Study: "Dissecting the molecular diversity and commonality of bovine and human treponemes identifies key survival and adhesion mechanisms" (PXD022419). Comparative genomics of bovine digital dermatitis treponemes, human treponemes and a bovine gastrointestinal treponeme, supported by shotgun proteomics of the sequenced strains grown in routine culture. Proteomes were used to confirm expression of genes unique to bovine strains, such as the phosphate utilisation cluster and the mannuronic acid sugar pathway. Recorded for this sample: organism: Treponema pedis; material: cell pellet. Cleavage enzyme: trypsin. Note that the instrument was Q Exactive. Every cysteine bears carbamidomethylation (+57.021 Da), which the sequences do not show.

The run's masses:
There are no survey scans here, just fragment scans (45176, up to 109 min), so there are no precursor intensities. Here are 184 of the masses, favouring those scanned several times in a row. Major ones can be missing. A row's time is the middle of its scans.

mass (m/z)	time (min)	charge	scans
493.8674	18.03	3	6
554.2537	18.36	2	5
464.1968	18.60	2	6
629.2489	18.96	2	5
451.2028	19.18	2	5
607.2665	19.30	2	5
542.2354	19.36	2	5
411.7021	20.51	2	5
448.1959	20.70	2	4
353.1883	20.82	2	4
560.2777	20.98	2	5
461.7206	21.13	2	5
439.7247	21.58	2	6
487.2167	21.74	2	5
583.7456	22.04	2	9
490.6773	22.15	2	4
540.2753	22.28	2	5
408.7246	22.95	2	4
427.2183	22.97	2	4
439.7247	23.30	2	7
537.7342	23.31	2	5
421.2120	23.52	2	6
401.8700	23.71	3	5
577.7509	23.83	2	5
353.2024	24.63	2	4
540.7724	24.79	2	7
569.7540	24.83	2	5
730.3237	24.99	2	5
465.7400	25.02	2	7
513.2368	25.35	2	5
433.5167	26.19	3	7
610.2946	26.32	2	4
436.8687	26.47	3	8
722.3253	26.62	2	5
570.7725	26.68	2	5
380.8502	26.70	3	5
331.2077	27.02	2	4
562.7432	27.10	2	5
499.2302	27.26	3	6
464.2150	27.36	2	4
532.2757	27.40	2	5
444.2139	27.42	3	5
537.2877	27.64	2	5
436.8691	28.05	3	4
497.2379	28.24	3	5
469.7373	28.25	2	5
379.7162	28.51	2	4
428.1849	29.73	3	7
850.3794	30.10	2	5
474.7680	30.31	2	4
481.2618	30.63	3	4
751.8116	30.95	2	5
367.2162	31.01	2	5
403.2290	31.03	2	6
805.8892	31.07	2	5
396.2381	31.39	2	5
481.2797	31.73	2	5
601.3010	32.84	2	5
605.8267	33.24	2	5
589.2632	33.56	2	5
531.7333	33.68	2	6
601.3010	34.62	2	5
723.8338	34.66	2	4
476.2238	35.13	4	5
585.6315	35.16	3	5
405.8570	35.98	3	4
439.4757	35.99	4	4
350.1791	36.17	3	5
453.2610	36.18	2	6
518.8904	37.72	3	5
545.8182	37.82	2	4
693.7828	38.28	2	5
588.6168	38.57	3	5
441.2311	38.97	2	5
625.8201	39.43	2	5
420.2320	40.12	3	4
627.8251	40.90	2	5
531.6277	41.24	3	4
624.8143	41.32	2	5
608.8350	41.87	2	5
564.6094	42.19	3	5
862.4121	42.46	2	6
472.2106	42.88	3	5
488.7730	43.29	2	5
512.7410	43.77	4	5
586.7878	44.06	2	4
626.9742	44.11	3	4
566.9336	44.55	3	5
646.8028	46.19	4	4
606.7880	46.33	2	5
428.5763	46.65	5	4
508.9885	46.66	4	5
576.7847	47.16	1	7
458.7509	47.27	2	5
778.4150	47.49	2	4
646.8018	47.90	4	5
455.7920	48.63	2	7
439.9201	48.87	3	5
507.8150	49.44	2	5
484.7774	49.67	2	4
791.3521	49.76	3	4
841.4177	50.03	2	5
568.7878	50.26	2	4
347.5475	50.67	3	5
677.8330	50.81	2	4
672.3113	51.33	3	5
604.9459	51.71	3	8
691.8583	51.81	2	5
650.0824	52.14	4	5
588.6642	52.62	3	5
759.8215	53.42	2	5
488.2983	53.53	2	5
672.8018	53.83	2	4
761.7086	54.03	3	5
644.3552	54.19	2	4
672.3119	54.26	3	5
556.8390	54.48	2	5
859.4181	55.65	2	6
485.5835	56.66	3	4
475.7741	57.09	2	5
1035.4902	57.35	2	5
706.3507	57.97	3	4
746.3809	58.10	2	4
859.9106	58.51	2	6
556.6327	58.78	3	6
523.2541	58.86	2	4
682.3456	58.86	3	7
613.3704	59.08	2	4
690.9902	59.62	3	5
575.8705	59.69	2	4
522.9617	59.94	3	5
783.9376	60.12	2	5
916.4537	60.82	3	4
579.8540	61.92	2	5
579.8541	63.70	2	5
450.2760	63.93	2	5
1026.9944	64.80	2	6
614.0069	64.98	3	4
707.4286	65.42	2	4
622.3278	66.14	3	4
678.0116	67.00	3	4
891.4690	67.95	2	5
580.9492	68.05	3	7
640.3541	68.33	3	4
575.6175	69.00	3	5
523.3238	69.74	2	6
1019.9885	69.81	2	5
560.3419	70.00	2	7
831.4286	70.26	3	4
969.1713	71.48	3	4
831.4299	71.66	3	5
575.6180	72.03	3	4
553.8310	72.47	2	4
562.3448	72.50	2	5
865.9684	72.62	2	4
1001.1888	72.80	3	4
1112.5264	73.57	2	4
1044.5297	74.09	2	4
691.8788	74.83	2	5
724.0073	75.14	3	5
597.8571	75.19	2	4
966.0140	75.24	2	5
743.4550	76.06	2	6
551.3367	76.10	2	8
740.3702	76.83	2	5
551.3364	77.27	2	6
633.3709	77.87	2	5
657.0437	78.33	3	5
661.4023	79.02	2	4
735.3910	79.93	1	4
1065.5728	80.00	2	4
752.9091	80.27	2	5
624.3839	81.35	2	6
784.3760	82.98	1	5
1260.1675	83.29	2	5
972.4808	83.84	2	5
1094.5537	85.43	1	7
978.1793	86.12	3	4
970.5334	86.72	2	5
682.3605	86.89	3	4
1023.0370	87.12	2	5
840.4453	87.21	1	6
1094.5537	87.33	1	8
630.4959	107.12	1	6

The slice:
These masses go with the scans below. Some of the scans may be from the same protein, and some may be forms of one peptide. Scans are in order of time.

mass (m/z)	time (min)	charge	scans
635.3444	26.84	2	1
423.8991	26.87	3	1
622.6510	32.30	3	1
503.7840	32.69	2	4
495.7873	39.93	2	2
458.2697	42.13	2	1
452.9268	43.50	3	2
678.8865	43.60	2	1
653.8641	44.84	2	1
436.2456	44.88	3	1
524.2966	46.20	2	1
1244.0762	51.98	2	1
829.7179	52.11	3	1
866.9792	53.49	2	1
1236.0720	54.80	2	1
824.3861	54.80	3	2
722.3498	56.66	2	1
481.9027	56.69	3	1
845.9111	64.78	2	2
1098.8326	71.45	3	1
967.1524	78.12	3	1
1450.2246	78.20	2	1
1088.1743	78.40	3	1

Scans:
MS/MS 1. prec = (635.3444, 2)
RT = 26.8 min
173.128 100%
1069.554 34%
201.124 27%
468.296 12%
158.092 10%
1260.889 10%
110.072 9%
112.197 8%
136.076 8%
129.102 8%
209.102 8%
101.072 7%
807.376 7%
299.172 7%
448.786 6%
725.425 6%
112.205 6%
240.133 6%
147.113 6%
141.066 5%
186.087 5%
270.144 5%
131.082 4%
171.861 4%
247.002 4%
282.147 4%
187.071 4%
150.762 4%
Proposed sequence: TVSAGEGTVHALK
Certainty: 0.90
Source protein: Glycine reductase complex proprotein (TPE_0063, S6A2E9, Treponema pedis)
Fragment ions: 173.128 (a2+); 1069.554 (y11+); 201.124 (b2+); 468.296 (y4+); 110.072 (H immonium); 129.102 (y1-H2O+); 209.102 (internal HA); 725.425 (y7+); 147.113 (y1+); 270.144 (b3-H2O+); 187.071 (internal GE)

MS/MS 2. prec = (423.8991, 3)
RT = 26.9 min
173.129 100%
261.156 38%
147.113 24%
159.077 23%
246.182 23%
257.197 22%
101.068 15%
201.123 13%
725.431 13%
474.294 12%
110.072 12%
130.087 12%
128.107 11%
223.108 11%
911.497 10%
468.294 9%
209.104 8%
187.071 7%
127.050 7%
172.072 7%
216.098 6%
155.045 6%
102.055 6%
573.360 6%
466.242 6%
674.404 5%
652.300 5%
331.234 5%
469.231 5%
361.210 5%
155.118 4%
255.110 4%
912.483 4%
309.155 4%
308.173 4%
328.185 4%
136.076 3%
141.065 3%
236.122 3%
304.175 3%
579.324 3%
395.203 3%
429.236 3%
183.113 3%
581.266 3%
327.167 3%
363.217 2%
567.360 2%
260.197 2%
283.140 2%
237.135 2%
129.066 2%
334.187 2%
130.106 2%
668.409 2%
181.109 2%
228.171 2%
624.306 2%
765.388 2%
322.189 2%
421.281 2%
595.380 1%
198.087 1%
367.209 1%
The same neutral mass as scan 1, at another charge and at about the same time. Shared peaks include scan 1's b2+, y1+, y4+ and y7+.
Proposed sequence: TVSAGEGTVHALK
Certainty: 0.99
Source protein: Glycine reductase complex proprotein (TPE_0063, S6A2E9, Treponema pedis)
Fragment ions: 173.129 (a2+); 147.113 (y1+); 159.077 (internal SA); 201.123 (b2+); 725.431 (y7+); 110.072 (H immonium); 130.087 (y1-NH3+); 911.497 (y9+); 468.294 (y4+); 209.104 (internal HA); 187.071 (internal GE); 216.098 (internal SAG); 102.055 (E immonium); 331.234 (y3+); 308.173 (internal VHA); 141.065 (internal SA-H2O); 395.203 (internal GTVH); 183.113 (b2-H2O+); 363.217 (y7++); 567.360 (y5+); 260.197 (y2+); 237.135 (internal VH); 129.066 (internal AG); 668.409 (y6+); 181.109 (internal HA-CO); 322.189 (internal HAL); 198.087 (internal SAG-H2O)
Apparently also in the isolation window: GNTVLDVK, charge 2, m/z 423.24; its peaks: 172.072 (b2+); 246.182 (y2+); 361.210 (y3+); 474.294 (y4+); 573.360 (y5+); 674.404 (y6+)

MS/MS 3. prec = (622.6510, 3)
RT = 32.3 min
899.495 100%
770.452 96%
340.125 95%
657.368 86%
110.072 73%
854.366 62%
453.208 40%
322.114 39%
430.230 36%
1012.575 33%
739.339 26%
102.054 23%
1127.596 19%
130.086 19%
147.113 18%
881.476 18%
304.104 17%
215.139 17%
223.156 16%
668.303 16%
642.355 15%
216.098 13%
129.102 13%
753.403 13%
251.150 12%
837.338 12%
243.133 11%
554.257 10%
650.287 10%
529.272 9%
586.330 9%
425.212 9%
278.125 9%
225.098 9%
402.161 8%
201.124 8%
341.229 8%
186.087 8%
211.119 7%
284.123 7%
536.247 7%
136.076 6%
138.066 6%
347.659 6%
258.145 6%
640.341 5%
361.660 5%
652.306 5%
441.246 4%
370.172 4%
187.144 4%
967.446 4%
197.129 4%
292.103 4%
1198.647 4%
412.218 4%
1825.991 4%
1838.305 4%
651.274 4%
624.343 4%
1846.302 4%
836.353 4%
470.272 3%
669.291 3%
Proposed sequence: DSHITNADIEIARPGEK
Certainty: 0.99
Source protein: Glycine reductase complex proprotein (TPE_0063, S6A2E9, Treponema pedis)
Fragment ions: 899.495 (y8+); 770.452 (y7+); 340.125 (b3+); 657.368 (y6+); 110.072 (H immonium); 854.366 (b8+); 453.208 (b4+); 322.114 (b3-H2O+); 430.230 (y4+); 1012.575 (y9+); 739.339 (b7+); 102.054 (E immonium); 1127.596 (y10+); 130.086 (y1-NH3+); 147.113 (y1+); 881.476 (y8-H2O+); 215.139 (internal IT); 223.156 (internal HI-CO); 668.303 (b6+); 216.098 (internal TN); 129.102 (y1-H2O+); 251.150 (internal HI); 837.338 (b8-NH3+); 243.133 (internal IE); 554.257 (b5+); 650.287 (b6-H2O+); 586.330 (y5+); 425.212 (a4+); 225.098 (internal SH); 402.161 (internal TNAD); 341.229 (internal IAR); 186.087 (internal NA); 284.123 (internal PGE); 536.247 (b5-H2O+); 258.145 (y2-H2O+); 640.341 (y6-NH3+); 361.660 (b7-NH3++); 441.246 (y8-H2O++); 370.172 (b7++); 187.144 (internal IT-CO); 967.446 (b9+); 197.129 (internal IT-H2O); 1198.647 (y11+); 412.218 (y4-H2O+); 651.274 (b6-NH3+); 836.353 (b8-H2O+); 470.272 (internal EIAR)

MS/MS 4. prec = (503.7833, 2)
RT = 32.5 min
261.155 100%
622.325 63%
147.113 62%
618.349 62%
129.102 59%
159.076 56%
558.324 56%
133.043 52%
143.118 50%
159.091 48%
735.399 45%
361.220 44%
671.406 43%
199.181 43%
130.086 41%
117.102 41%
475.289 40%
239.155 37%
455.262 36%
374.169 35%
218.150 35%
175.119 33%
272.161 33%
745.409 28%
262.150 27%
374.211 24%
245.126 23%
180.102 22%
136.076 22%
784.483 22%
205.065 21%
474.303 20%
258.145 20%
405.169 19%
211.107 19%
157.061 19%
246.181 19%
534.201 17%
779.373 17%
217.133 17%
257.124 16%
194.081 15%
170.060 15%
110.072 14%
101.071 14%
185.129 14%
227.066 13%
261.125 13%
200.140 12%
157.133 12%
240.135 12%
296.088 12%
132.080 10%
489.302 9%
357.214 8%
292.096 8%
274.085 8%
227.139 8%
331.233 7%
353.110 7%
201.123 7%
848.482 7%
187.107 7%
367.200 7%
Proposed sequence: SALIM[+15.9949]GSIAK
Certainty: 0.99
Source protein: Glycine reductase complex proprotein (TPE_0063, S6A2E9, Treponema pedis)
Fragment ions: 622.325 (y6+); 147.113 (y1+); 129.102 (y1-H2O+); 159.076 (b2+); 558.324 (y6-CH4SO+); 735.399 (y7+); 671.406 (y7-CH4SO+); 130.086 (y1-NH3+); 475.289 (y5+); 218.150 (y2+); 272.161 (b3+); 374.211 (internal LIM[+15.9949]); 258.145 (internal GSI); 200.140 (y2-H2O+); 240.135 (internal GSI-H2O); 292.096 (internal M[+15.9949]GS); 274.085 (internal M[+15.9949]GS-H2O); 331.233 (y3+); 201.123 (y2-NH3+); 848.482 (y8+)

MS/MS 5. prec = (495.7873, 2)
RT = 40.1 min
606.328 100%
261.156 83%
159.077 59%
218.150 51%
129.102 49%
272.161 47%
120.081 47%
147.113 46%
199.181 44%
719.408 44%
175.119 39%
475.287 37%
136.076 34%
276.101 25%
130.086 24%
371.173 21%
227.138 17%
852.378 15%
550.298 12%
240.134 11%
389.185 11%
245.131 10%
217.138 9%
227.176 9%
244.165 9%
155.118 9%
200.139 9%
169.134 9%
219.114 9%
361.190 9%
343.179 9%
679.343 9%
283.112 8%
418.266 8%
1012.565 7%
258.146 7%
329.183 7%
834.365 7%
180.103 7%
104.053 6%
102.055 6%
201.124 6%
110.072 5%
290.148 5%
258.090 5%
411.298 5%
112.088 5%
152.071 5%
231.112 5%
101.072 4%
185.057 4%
Compared with scan 4, this peptide measures about 15.99 Da lighter. Shared peaks include that scan's b2+, b3+, y1+, y2+ and y5+. Moved by the same mass: that scan's y6+ to 606.328, y7+ to 719.408.
Proposed sequence: SALIMGSIAK
Certainty: 0.99
Source protein: Glycine reductase complex proprotein (TPE_0063, S6A2E9, Treponema pedis)
Fragment ions: 606.328 (y6+); 159.077 (b2+); 218.150 (y2+); 129.102 (y1-H2O+); 272.161 (b3+); 147.113 (y1+); 199.181 (internal LI-CO); 719.408 (y7+); 475.287 (y5+); 276.101 (internal MGS); 130.086 (y1-NH3+); 240.134 (internal GSI-H2O); 389.185 (internal IMGS); 245.131 (internal IM); 217.138 (internal IM-CO); 227.176 (internal LI); 244.165 (a3+); 200.139 (y2-H2O+); 418.266 (y4+); 258.146 (internal GSI); 329.183 (internal GSIA); 104.053 (M immonium); 201.124 (y2-NH3+); 258.090 (internal MGS-H2O)

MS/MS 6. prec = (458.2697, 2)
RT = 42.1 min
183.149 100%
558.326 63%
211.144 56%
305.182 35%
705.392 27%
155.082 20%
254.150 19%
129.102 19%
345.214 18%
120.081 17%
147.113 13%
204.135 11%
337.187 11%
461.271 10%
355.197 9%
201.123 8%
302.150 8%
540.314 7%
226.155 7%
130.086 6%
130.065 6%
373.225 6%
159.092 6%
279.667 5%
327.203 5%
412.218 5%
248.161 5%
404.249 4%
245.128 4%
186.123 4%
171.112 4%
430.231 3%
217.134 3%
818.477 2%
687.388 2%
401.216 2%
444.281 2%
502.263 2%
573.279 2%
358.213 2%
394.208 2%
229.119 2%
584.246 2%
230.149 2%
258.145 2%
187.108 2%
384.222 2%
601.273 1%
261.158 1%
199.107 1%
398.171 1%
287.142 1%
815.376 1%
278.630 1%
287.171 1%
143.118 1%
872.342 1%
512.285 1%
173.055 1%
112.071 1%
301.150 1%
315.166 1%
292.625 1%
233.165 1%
Proposed sequence: PLFPGVTGK
Certainty: 0.99
Source protein: Glycine reductase complex proprotein (TPE_0063, S6A2E9, Treponema pedis)
Fragment ions: 183.149 (a2+); 558.326 (y6+); 211.144 (b2+); 305.182 (y3+); 705.392 (y7+); 155.082 (internal PG); 254.150 (internal PGV); 129.102 (y1-H2O+); 120.081 (F immonium); 147.113 (y1+); 204.135 (y2+); 461.271 (y5+); 355.197 (internal PGVT); 201.123 (internal VT); 302.150 (internal FPG); 540.314 (y6-H2O+); 130.086 (y1-NH3+); 279.667 (y6++); 412.218 (internal PGVTG); 404.249 (y4+); 245.128 (internal FP); 186.123 (y2-H2O+); 217.134 (internal FP-CO); 818.477 (y8+); 687.388 (y7-H2O+); 401.216 (internal FPGV); 358.213 (b3+); 258.145 (internal GVT); 187.108 (y2-NH3+); 261.158 (internal LF); 287.171 (y3-H2O+); 512.285 (b5+); 315.166 (internal GVTG); 233.165 (internal LF-CO)

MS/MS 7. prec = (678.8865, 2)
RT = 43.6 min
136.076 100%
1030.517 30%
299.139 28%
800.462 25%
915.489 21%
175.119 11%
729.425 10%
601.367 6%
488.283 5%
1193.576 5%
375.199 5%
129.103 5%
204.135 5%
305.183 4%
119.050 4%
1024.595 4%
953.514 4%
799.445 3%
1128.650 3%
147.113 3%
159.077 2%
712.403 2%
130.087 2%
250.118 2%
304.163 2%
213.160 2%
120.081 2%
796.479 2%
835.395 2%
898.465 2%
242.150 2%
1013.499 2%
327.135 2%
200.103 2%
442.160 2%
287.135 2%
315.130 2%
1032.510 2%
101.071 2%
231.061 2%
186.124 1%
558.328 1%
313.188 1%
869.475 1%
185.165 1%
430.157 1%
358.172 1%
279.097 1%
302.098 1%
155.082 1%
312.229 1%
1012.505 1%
Compared with scan 6, this peptide measures about 441.23 Da heavier. The peaks in common include scan 6's y1+, y2+, y3+ and y6+. Moved by the same mass: scan 6's b3+ to 799.445 (b7+ here), b5+ to 953.514 (b9+ here).
Proposed sequence: IDGRPLFPGVTGK
Certainty: 0.99
Source protein: Glycine reductase complex proprotein (TPE_0063, S6A2E9, Treponema pedis)
Fragment ions: 800.462 (y8-H2O+); 129.103 (y1-H2O+); 204.135 (y2+); 305.183 (y3+); 953.514 (b9+); 799.445 (b7+); 1128.650 (y11+); 147.113 (y1+); 130.087 (y1-NH3+); 120.081 (F immonium); 186.124 (y2-H2O+); 558.328 (y6+)

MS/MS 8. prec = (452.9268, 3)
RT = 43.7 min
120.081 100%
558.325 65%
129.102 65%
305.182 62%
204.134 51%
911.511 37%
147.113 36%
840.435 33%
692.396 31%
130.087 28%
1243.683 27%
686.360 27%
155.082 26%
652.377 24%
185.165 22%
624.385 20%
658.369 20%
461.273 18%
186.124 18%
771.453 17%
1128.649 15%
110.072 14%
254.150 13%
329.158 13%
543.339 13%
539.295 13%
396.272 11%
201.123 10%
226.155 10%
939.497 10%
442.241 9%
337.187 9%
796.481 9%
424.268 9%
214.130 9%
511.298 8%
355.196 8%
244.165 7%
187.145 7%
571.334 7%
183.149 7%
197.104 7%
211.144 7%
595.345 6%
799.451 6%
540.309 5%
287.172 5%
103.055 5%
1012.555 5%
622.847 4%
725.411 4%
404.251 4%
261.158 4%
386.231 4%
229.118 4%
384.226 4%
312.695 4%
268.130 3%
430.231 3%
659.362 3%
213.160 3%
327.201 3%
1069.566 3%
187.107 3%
The same neutral mass as scan 7, at another charge and at about the same time. The peaks in common include that scan's b7+, y1+, y2+, y3+, y6+ and y11+.
Proposed sequence: IDGRPLFPGVTGK
Certainty: 0.99
Source protein: Glycine reductase complex proprotein (TPE_0063, S6A2E9, Treponema pedis)
Fragment ions: 120.081 (F immonium); 558.325 (y6+); 129.102 (y1-H2O+); 305.182 (y3+); 204.134 (y2+); 147.113 (y1+); 130.087 (y1-NH3+); 1243.683 (y12+); 155.082 (internal PG); 652.377 (b6+); 624.385 (a6+); 461.273 (y5+); 186.124 (y2-H2O+); 771.453 (a7+); 1128.649 (y11+); 254.150 (internal PGV); 329.158 (internal DGR); 539.295 (b5+); 201.123 (a2+); 442.241 (b4+); 424.268 (internal GRPL); 214.130 (internal GR); 511.298 (a5+); 355.196 (internal PGVT); 183.149 (internal PL-CO); 211.144 (internal PL); 799.451 (b7+); 540.309 (y6-H2O+); 287.172 (y3-H2O+); 404.251 (y4+); 261.158 (internal LF); 229.118 (b2+); 268.130 (b3-H2O+); 187.107 (y2-NH3+)

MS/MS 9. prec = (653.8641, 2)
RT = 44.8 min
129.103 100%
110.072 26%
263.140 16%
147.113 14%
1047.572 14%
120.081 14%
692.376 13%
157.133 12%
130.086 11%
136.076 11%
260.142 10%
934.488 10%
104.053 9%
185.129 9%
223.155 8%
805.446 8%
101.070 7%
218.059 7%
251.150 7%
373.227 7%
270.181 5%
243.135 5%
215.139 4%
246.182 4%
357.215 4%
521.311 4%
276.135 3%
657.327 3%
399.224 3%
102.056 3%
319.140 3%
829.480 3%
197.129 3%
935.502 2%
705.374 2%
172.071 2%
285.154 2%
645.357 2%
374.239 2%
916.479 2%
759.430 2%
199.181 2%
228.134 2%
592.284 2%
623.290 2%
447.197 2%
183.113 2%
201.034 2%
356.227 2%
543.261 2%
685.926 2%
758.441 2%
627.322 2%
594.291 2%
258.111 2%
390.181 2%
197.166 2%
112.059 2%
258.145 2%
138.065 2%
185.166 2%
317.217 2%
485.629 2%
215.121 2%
Proposed sequence: MKLEIGNFQVK
Certainty: 0.99
Source protein: Glycine reductase complex proprotein (TPE_0063, S6A2E9, Treponema pedis)
Fragment ions: 129.103 (y1-H2O+); 147.113 (y1+); 1047.572 (y9+); 120.081 (F immonium); 692.376 (y6+); 130.086 (y1-NH3+); 260.142 (b2+); 934.488 (y8+); 104.053 (M immonium); 805.446 (y7+); 101.070 (Q immonium); 373.227 (b3+); 246.182 (y2+); 357.215 (y3-NH3+); 521.311 (y4+); 102.056 (E immonium); 319.140 (internal GNF); 285.154 (internal IGN); 645.357 (precursor-NH3++); 374.239 (y3+); 916.479 (y8-H2O+); 447.197 (internal GNFQ); 356.227 (y3-H2O+)

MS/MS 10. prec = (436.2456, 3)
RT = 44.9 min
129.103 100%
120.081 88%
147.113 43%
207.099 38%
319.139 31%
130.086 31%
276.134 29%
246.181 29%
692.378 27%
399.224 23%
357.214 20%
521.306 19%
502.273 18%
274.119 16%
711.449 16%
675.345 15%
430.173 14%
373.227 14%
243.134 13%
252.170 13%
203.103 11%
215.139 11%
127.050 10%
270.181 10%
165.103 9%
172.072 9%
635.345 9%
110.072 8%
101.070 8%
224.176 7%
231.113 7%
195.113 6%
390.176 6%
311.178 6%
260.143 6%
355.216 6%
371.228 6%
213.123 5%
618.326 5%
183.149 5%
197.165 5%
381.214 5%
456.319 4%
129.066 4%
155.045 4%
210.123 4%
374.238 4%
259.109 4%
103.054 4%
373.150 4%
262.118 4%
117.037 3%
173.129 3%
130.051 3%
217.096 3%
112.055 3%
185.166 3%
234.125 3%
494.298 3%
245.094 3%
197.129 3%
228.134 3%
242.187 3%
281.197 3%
Same neutral mass as scan 9, in a different charge state and at about the same time. Shared peaks include scan 9's b2+, b3+, y1+, y2+, y3+, y4+ and y6+.
Proposed sequence: MKLEIGNFQVK
Certainty: 0.99
Source protein: Glycine reductase complex proprotein (TPE_0063, S6A2E9, Treponema pedis)
Fragment ions: 129.103 (y1-H2O+); 120.081 (F immonium); 147.113 (y1+); 319.139 (internal GNF); 130.086 (y1-NH3+); 246.181 (y2+); 692.378 (y6+); 357.214 (y3-NH3+); 521.306 (y4+); 502.273 (b4+); 675.345 (y6-NH3+); 373.227 (b3+); 635.345 (y5+); 101.070 (Q immonium); 390.176 (internal NFQ); 260.143 (b2+); 355.216 (b3-H2O+); 371.228 (internal KLE); 618.326 (y5-NH3+); 374.238 (y3+)

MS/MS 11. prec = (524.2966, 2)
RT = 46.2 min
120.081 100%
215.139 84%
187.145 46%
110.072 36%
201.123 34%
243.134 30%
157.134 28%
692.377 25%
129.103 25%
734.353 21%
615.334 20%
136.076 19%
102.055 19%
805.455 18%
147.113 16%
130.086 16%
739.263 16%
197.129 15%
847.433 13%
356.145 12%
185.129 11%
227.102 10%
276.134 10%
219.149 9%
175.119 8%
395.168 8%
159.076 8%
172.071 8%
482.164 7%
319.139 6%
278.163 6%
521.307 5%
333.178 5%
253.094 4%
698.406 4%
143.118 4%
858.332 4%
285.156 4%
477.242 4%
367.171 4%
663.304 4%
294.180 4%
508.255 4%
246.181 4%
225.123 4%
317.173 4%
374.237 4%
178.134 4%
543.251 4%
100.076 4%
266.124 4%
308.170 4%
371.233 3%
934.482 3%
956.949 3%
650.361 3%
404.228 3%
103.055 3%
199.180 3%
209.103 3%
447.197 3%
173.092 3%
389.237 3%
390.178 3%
Compared with scan 9, this peptide measures about 259.13 Da lighter. Shared peaks include that scan's y1+, y2+, y3+, y4+, y6+ and y7+.
Proposed sequence: LEIGNFQVK
Certainty: 0.99
Source protein: Glycine reductase complex proprotein (TPE_0063, S6A2E9, Treponema pedis)
Fragment ions: 120.081 (F immonium); 215.139 (a2+); 243.134 (b2+); 692.377 (y6+); 129.103 (y1-H2O+); 102.055 (E immonium); 805.455 (y7+); 147.113 (y1+); 130.086 (y1-NH3+); 319.139 (internal GNF); 521.307 (y4+); 285.156 (internal IGN); 246.181 (y2+); 225.123 (b2-H2O+); 374.237 (y3+); 447.197 (internal GNFQ); 390.178 (internal NFQ)

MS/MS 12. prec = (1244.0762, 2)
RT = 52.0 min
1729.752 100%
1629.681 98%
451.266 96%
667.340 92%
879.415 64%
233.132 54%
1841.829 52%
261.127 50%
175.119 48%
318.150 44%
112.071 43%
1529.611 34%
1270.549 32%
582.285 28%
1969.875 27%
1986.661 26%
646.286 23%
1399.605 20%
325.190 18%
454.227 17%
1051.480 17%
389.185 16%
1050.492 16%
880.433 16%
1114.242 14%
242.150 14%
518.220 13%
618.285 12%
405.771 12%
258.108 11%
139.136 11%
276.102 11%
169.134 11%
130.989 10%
Proposed sequence: M[+15.9949]IGAEGAIVTEEGYGNPDTDYIR
Certainty: 0.99
Source protein: Glycine reductase complex proprotein (TPE_0063, S6A2E9, Treponema pedis)
Fragment ions: 1629.681 (y14+); 451.266 (y3+); 667.340 (y5+); 879.415 (y7+); 233.132 (a2+); 1841.829 (y16+); 261.127 (b2+); 175.119 (y1+); 318.150 (b3+); 1270.549 (y11+); 582.285 (b7-CH4SO+); 1969.875 (y18+); 646.286 (b7+); 1399.605 (y12+); 454.227 (b5-CH4SO+); 389.185 (b4+); 1050.492 (y9+); 242.150 (internal IGA); 518.220 (b5+); 258.108 (internal GAE)

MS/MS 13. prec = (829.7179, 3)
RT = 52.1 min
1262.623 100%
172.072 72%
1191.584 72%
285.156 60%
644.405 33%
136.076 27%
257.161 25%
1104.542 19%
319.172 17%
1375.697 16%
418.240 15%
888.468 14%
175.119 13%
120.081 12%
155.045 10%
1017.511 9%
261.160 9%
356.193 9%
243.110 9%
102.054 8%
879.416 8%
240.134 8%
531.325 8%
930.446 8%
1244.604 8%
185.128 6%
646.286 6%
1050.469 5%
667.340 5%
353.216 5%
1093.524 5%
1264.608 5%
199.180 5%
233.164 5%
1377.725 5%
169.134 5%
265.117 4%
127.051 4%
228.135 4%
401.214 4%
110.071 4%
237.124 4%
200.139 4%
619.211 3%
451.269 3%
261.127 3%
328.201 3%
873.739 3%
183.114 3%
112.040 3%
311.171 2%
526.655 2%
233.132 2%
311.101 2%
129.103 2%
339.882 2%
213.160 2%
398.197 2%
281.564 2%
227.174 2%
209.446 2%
Same neutral mass as scan 12, in a different charge state and at about the same time. Shared peaks include that scan's b2+, b7+, y1+, y3+, y5+ and y7+.
Proposed sequence: M[+15.9949]IGAEGAIVTEEGYGNPDTDYIR
Certainty: 0.90
Source protein: Glycine reductase complex proprotein (TPE_0063, S6A2E9, Treponema pedis)
Fragment ions: 136.076 (Y immonium); 175.119 (y1+); 102.054 (E immonium); 879.416 (y7+); 646.286 (b7+); 667.340 (y5+); 451.269 (y3+); 261.127 (b2+); 233.132 (a2+)
Apparently also in the isolation window: GNIIASSEEDLIVGSR, charge 2, m/z 830.43; its peaks: 172.072 (b2+); 285.156 (b3+); 319.172 (y3+); 418.240 (y4+); 531.325 (y5+); 644.405 (y6+); 1191.584 (y11+); 1262.623 (y12+); 1375.697 (y13+)

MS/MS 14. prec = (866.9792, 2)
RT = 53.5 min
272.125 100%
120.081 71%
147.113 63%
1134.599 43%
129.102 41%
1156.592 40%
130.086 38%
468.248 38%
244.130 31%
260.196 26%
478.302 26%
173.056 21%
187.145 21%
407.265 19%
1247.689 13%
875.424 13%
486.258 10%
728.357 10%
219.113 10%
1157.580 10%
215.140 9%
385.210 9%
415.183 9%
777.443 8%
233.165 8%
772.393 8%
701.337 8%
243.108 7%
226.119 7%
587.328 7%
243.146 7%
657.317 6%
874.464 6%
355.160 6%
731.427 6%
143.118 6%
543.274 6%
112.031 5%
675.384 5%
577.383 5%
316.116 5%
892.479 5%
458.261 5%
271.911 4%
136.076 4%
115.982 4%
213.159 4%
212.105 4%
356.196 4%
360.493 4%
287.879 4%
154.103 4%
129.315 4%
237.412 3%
Proposed sequence: DGVLTINKDEAVAFIK
Certainty: 0.99
Source protein: Glycine reductase complex proprotein (TPE_0063, S6A2E9, Treponema pedis)
Fragment ions: 272.125 (b3+); 120.081 (F immonium); 147.113 (y1+); 1134.599 (y10+); 129.102 (y1-H2O+); 1156.592 (b11+); 130.086 (y1-NH3+); 468.248 (b5-H2O+); 244.130 (a3+); 260.196 (y2+); 478.302 (y4+); 173.056 (b2+); 187.145 (internal LT-CO); 407.265 (y3+); 1247.689 (y11+); 486.258 (b5+); 219.113 (internal AF); 215.140 (internal LT); 385.210 (b4+); 415.183 (internal DEAV); 777.443 (y7+); 243.146 (internal NK); 874.464 (y8-H2O+); 731.427 (y13++); 543.274 (b10++); 316.116 (internal DEA); 892.479 (y8+); 458.261 (a5+); 213.159 (internal VL)

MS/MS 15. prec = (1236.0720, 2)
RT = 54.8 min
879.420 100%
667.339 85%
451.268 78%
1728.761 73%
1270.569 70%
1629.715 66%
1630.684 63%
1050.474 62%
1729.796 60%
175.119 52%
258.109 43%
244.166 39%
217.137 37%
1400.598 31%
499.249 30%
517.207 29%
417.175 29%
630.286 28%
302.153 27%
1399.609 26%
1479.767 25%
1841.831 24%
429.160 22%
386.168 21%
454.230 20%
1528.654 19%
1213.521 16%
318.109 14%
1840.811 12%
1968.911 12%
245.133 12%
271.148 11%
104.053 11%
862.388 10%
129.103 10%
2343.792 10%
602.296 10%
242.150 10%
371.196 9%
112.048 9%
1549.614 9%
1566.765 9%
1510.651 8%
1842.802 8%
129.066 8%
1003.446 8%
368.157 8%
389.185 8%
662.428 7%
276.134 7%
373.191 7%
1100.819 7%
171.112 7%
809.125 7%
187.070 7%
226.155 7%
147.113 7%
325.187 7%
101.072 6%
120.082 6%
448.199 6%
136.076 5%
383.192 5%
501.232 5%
Relative to scan 13, the neutral mass is about 16.00 Da lighter. Shared peaks include scan 13's y1+, y3+, y5+ and y7+. Moved by the same mass: that scan's b7+ to 630.286.
Proposed sequence: MIGAEGAIVTEEGYGNPDTDYIR
Certainty: 0.99
Source protein: Glycine reductase complex proprotein (TPE_0063, S6A2E9, Treponema pedis)
Fragment ions: 879.420 (y7+); 667.339 (y5+); 451.268 (y3+); 1728.761 (y15+); 1270.569 (y11+); 1629.715 (y14+); 1050.474 (y9+); 175.119 (y1+); 258.109 (internal GAE); 217.137 (a2+); 630.286 (b7+); 302.153 (b3+); 1399.609 (y12+); 1841.831 (y16+); 429.160 (internal PDTD); 1528.654 (y13+); 245.133 (b2+); 104.053 (M immonium); 862.388 (y7-NH3+); 602.296 (a7+); 242.150 (internal IGA); 1510.651 (y13-H2O+); 129.066 (internal GA); 373.191 (b4+); 171.112 (internal IG); 187.070 (internal EG); 101.072 (internal GA-CO); 136.076 (Y immonium)

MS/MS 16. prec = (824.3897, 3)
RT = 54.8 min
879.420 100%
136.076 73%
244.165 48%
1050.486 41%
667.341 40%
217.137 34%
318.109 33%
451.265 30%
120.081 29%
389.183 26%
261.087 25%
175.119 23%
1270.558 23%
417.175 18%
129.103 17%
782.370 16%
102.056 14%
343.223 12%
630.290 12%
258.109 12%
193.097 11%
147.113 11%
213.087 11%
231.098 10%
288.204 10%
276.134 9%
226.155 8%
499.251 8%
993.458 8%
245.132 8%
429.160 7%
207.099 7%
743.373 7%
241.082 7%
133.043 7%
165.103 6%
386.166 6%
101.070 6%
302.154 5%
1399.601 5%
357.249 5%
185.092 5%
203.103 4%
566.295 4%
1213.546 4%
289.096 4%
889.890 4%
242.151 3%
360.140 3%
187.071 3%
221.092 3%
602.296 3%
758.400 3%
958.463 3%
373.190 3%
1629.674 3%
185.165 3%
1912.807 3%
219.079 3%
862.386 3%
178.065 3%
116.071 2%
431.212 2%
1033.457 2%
Same neutral mass as scan 15, at another charge and at about the same time. Recurring here: that scan's b7+, y1+, y3+, y5+, y7+, y9+, y11+ and y12+.
Proposed sequence: MIGAEGAIVTEEGYGNPDTDYIR
Certainty: 0.99
Source protein: Glycine reductase complex proprotein (TPE_0063, S6A2E9, Treponema pedis)
Fragment ions: 879.420 (y7+); 136.076 (Y immonium); 1050.486 (y9+); 667.341 (y5+); 217.137 (a2+); 451.265 (y3+); 175.119 (y1+); 1270.558 (y11+); 782.370 (y6+); 102.056 (E immonium); 630.290 (b7+); 258.109 (internal GAE); 193.097 (internal GY-CO); 213.087 (internal PD); 231.098 (internal TE); 288.204 (y2+); 993.458 (y8+); 245.132 (b2+); 429.160 (internal PDTD); 743.373 (b8+); 302.154 (b3+); 1399.601 (y12+); 185.092 (internal PD-CO); 203.103 (internal TE-CO); 566.295 (y4+); 1213.546 (y10+); 242.151 (internal IGA); 360.140 (internal TEE); 187.071 (internal EG); 221.092 (internal GY); 602.296 (a7+); 373.190 (b4+); 1629.674 (y14+); 862.386 (y7-NH3+); 431.212 (y7-H2O++); 1033.457 (y9-NH3+)

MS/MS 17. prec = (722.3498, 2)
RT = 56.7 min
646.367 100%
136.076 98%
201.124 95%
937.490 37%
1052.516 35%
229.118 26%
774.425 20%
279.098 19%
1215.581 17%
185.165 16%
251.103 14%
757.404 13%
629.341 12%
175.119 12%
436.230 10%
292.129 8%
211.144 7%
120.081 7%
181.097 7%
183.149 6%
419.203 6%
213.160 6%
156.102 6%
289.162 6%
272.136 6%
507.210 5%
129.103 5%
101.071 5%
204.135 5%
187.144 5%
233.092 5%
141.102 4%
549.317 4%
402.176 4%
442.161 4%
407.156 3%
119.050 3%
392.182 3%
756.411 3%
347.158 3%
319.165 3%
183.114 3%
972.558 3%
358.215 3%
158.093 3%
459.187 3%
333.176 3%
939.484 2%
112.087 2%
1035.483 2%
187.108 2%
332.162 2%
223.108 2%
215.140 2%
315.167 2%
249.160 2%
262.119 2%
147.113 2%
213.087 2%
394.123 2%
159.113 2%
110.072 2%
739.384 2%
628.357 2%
Proposed sequence: DIYDYQPIFNR
Certainty: 0.99
Source protein: Glycine reductase complex proprotein (TPE_0063, S6A2E9, Treponema pedis)
Fragment ions: 646.367 (y5+); 136.076 (Y immonium); 201.124 (a2+); 937.490 (y7+); 1052.516 (y8+); 229.118 (b2+); 774.425 (y6+); 279.098 (internal YD); 1215.581 (y9+); 251.103 (internal YD-CO); 757.404 (y6-NH3+); 629.341 (y5-NH3+); 175.119 (y1+); 436.230 (y3+); 292.129 (internal YQ); 211.144 (internal PI); 120.081 (F immonium); 183.149 (internal PI-CO); 419.203 (y3-NH3+); 289.162 (y2+); 272.136 (y2-NH3+); 507.210 (b4+); 101.071 (Q immonium); 549.317 (y4+); 442.161 (internal YDY); 407.156 (internal DYQ); 392.182 (b3+); 358.215 (internal PIF); 158.093 (y1-NH3+); 112.087 (R-NH3 immonium); 1035.483 (y8-NH3+); 262.119 (internal FN)

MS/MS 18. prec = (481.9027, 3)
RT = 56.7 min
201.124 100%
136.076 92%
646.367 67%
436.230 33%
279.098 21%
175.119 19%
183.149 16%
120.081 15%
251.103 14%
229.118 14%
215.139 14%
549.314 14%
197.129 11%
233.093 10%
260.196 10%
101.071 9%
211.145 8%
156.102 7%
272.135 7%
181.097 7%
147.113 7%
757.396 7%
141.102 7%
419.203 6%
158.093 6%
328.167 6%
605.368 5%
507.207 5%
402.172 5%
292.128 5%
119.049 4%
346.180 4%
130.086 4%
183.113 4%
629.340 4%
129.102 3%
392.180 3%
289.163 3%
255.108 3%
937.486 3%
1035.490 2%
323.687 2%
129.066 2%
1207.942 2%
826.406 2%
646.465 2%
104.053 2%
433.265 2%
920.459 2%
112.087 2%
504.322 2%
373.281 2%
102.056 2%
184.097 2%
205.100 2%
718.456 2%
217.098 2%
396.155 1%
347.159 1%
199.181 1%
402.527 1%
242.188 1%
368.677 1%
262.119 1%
The same neutral mass as scan 17, at another charge and at about the same time. Recurring here: that scan's b3+, b4+, y1+, y2+, y3+, y4+, y5+ and y7+.
Proposed sequence: DIYDYQPIFNR
Certainty: 0.99
Source protein: Glycine reductase complex proprotein (TPE_0063, S6A2E9, Treponema pedis)
Fragment ions: 201.124 (a2+); 136.076 (Y immonium); 646.367 (y5+); 436.230 (y3+); 279.098 (internal YD); 175.119 (y1+); 183.149 (internal PI-CO); 120.081 (F immonium); 251.103 (internal YD-CO); 229.118 (b2+); 549.314 (y4+); 101.071 (Q immonium); 211.145 (internal PI); 272.135 (y2-NH3+); 757.396 (y6-NH3+); 419.203 (y3-NH3+); 158.093 (y1-NH3+); 507.207 (b4+); 292.128 (internal YQ); 629.340 (y5-NH3+); 392.180 (b3+); 289.163 (y2+); 937.486 (y7+); 1035.490 (y8-NH3+); 323.687 (y5++); 920.459 (y7-NH3+); 112.087 (R-NH3 immonium); 262.119 (internal FN)

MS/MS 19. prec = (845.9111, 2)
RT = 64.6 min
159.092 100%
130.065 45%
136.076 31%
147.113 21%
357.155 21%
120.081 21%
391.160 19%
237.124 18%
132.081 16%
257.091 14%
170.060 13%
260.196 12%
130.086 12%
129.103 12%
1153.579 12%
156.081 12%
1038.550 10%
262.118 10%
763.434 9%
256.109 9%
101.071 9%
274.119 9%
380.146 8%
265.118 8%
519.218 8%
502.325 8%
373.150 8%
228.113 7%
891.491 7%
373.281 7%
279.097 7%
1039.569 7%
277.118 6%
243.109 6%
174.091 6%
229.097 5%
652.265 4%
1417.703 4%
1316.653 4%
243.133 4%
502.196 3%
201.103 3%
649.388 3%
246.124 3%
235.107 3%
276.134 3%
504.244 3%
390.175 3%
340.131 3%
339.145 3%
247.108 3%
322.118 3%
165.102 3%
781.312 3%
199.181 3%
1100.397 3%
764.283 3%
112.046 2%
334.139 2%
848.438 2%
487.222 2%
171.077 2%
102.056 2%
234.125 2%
Proposed sequence: WSTYDFQNFEIIK
Certainty: 0.99
Source protein: Glycine reductase complex proprotein (TPE_0063, S6A2E9, Treponema pedis)
Fragment ions: 159.092 (W immonium); 136.076 (Y immonium); 147.113 (y1+); 357.155 (b3-H2O+); 120.081 (F immonium); 391.160 (internal DFQ); 237.124 (internal TY-CO); 260.196 (y2+); 130.086 (y1-NH3+); 129.103 (y1-H2O+); 1153.579 (y9+); 1038.550 (y8+); 262.118 (internal NF); 763.434 (y6+); 256.109 (b2-H2O+); 101.071 (Q immonium); 274.119 (b2+); 380.146 (internal TYD); 265.118 (internal TY); 519.218 (internal QNFE); 502.325 (y4+); 891.491 (y7+); 373.281 (y3+); 279.097 (internal YD); 277.118 (internal FE); 243.109 (internal QN); 1417.703 (y11+); 1316.653 (y10+); 243.133 (internal EI); 649.388 (y5+); 246.124 (a2+); 276.134 (internal FQ); 504.244 (internal NFEI); 390.175 (internal FQN); 247.108 (internal TY-H2O); 102.056 (E immonium); 234.125 (internal NF-CO)

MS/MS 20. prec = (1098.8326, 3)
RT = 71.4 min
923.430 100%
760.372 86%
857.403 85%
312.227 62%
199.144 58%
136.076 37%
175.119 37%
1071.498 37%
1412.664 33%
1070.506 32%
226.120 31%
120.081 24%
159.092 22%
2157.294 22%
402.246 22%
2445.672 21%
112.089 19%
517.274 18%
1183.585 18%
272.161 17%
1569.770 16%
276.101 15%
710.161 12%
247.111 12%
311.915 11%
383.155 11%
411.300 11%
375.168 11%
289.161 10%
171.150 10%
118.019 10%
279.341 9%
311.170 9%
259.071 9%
Proposed sequence: VVLVMQPQSQM[+15.9949]EEM[+15.9949]GYNDLFYGWDLNR
Certainty: 0.35
Runners-up: VVLVM[+15.9949]QPQSQMEEM[+15.9949]GYNDLFYGWDLNR - 0.30; VVLVM[+15.9949]QPQSQM[+15.9949]EEMGYNDLFYGWDLNR - 0.25
Source protein: Glycine reductase complex proprotein (TPE_0063, S6A2E9, Treponema pedis)
Fragment ions, assuming the first: 923.430 (y7+); 760.372 (y6+); 312.227 (b3+); 199.144 (b2+); 136.076 (Y immonium); 175.119 (y1+); 1412.664 (y11+); 1070.506 (y8+); 226.120 (internal QP); 120.081 (F immonium); 159.092 (W immonium); 402.246 (y3+); 517.274 (y4+); 1183.585 (y9+); 276.101 (internal QM[+15.9949]); 411.300 (b4+); 289.161 (y2+); 171.150 (a2+)

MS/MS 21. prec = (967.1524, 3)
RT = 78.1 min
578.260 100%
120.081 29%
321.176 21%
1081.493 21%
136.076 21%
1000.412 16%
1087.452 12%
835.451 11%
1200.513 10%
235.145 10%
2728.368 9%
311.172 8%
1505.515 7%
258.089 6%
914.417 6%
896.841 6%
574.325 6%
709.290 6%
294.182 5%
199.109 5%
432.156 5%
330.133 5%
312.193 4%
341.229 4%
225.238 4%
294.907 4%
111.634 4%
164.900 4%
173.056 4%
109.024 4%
Proposed sequence: YVPTLVNPNVIFDGGIISGSFMPCSSK
Certainty: 0.60
Source protein: Glycine reductase complex proprotein (TPE_0063, S6A2E9, Treponema pedis), if the peptide is right
Fragment ions: 578.260 (y5+); 120.081 (F immonium); 321.176 (y3+); 136.076 (Y immonium); 1000.412 (y9+); 1087.452 (y10+); 235.145 (a2+); 311.172 (internal VNP); 258.089 (internal PC); 574.325 (b5+); 709.290 (y6+); 294.182 (internal PTL-H2O); 432.156 (internal PCSS); 312.193 (internal PTL); 173.056 (internal DG)

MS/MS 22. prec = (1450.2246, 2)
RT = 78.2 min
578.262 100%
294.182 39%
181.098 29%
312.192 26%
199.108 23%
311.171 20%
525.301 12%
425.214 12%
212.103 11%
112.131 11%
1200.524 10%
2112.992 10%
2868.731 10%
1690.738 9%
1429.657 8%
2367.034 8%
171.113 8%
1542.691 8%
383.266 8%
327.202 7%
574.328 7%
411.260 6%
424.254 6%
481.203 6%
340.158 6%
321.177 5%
Proposed sequence: YVPTLVNPNVIFDGGIISGSFMPCSSK
Certainty: 0.90
Source protein: Glycine reductase complex proprotein (TPE_0063, S6A2E9, Treponema pedis)
Fragment ions: 578.262 (y5+); 294.182 (internal PTL-H2O); 312.192 (internal PTL); 311.171 (internal VNP); 525.301 (internal PTLVN); 425.214 (internal VNPN); 1200.524 (y11+); 2112.992 (y20+); 1542.691 (y15+); 327.202 (internal LVN); 574.328 (b5+); 411.260 (internal VPTL); 424.254 (internal LVNP); 481.203 (y4+); 321.177 (y3+)

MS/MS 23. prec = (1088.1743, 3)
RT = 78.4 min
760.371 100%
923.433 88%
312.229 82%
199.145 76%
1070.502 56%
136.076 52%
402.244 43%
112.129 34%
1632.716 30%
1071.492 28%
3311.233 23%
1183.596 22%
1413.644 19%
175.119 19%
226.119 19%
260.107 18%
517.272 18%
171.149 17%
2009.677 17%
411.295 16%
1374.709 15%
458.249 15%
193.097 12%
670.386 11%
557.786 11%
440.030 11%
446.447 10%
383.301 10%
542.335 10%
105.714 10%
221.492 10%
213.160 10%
Proposed sequence: VVLVMQPQSQMEEMGYNDLFYGWDLNR
Certainty: 0.99
Source protein: Glycine reductase complex proprotein (TPE_0063, S6A2E9, Treponema pedis)
Fragment ions: 760.371 (y6+); 923.433 (y7+); 312.229 (b3+); 199.145 (b2+); 1070.502 (y8+); 136.076 (Y immonium); 402.244 (y3+); 1183.596 (y9+); 175.119 (y1+); 226.119 (internal QP); 260.107 (internal MQ); 517.272 (y4+); 171.149 (a2+); 411.295 (b4+); 670.386 (b6+); 383.301 (a4+); 542.335 (b5+); 213.160 (internal VL)

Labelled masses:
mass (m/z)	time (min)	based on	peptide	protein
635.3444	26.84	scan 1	TVSAGEGTVHALK	Glycine reductase complex proprotein (S6A2E9)
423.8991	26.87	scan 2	TVSAGEGTVHALK	Glycine reductase complex proprotein (S6A2E9)
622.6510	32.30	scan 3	DSHITNADIEIARPGEK	Glycine reductase complex proprotein (S6A2E9)
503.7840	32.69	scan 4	SALIM[+15.9949]GSIAK	Glycine reductase complex proprotein (S6A2E9)
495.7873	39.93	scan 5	SALIMGSIAK	Glycine reductase complex proprotein (S6A2E9)
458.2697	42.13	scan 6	PLFPGVTGK	Glycine reductase complex proprotein (S6A2E9)
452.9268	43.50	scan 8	IDGRPLFPGVTGK	Glycine reductase complex proprotein (S6A2E9)
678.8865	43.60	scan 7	IDGRPLFPGVTGK	Glycine reductase complex proprotein (S6A2E9)
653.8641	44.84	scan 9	MKLEIGNFQVK	Glycine reductase complex proprotein (S6A2E9)
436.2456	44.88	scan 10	MKLEIGNFQVK	Glycine reductase complex proprotein (S6A2E9)
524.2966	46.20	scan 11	LEIGNFQVK	Glycine reductase complex proprotein (S6A2E9)
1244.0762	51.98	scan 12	M[+15.9949]IGAEGAIVTEEGYGNPDTDYIR	Glycine reductase complex proprotein (S6A2E9)
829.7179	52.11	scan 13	M[+15.9949]IGAEGAIVTEEGYGNPDTDYIR	Glycine reductase complex proprotein (S6A2E9)
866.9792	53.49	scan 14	DGVLTINKDEAVAFIK	Glycine reductase complex proprotein (S6A2E9)
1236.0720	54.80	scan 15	MIGAEGAIVTEEGYGNPDTDYIR	Glycine reductase complex proprotein (S6A2E9)
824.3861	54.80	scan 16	MIGAEGAIVTEEGYGNPDTDYIR	Glycine reductase complex proprotein (S6A2E9)
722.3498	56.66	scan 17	DIYDYQPIFNR	Glycine reductase complex proprotein (S6A2E9)
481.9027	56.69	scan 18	DIYDYQPIFNR	Glycine reductase complex proprotein (S6A2E9)
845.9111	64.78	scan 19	WSTYDFQNFEIIK	Glycine reductase complex proprotein (S6A2E9)
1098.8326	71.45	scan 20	VVLVMQPQSQM[+15.9949]EEM[+15.9949]GYNDLFYGWDLNR (site uncertain)	Glycine reductase complex proprotein (S6A2E9)
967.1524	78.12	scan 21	YVPTLVNPNVIFDGGIISGSFMPCSSK (uncertain)	Glycine reductase complex proprotein (S6A2E9), if the peptide is right
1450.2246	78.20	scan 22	YVPTLVNPNVIFDGGIISGSFMPCSSK	Glycine reductase complex proprotein (S6A2E9)
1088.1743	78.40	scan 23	VVLVMQPQSQMEEMGYNDLFYGWDLNR	Glycine reductase complex proprotein (S6A2E9)

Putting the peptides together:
- Scans 1, 2, 3, 4, 5, 6, 7, 8, 9, 10, 11, 12, 13, 14, 15, 16, 17, 18, 19, 20, 22 and 23: 13 peptides of Glycine reductase complex proprotein (TPE_0063, S6A2E9, Treponema pedis). These scans cover residues 1-11, 23-38, 40-56, 72-97, 180-190, 200-266 and 296-328 of its 441 residues. Scan 21 may belong here too.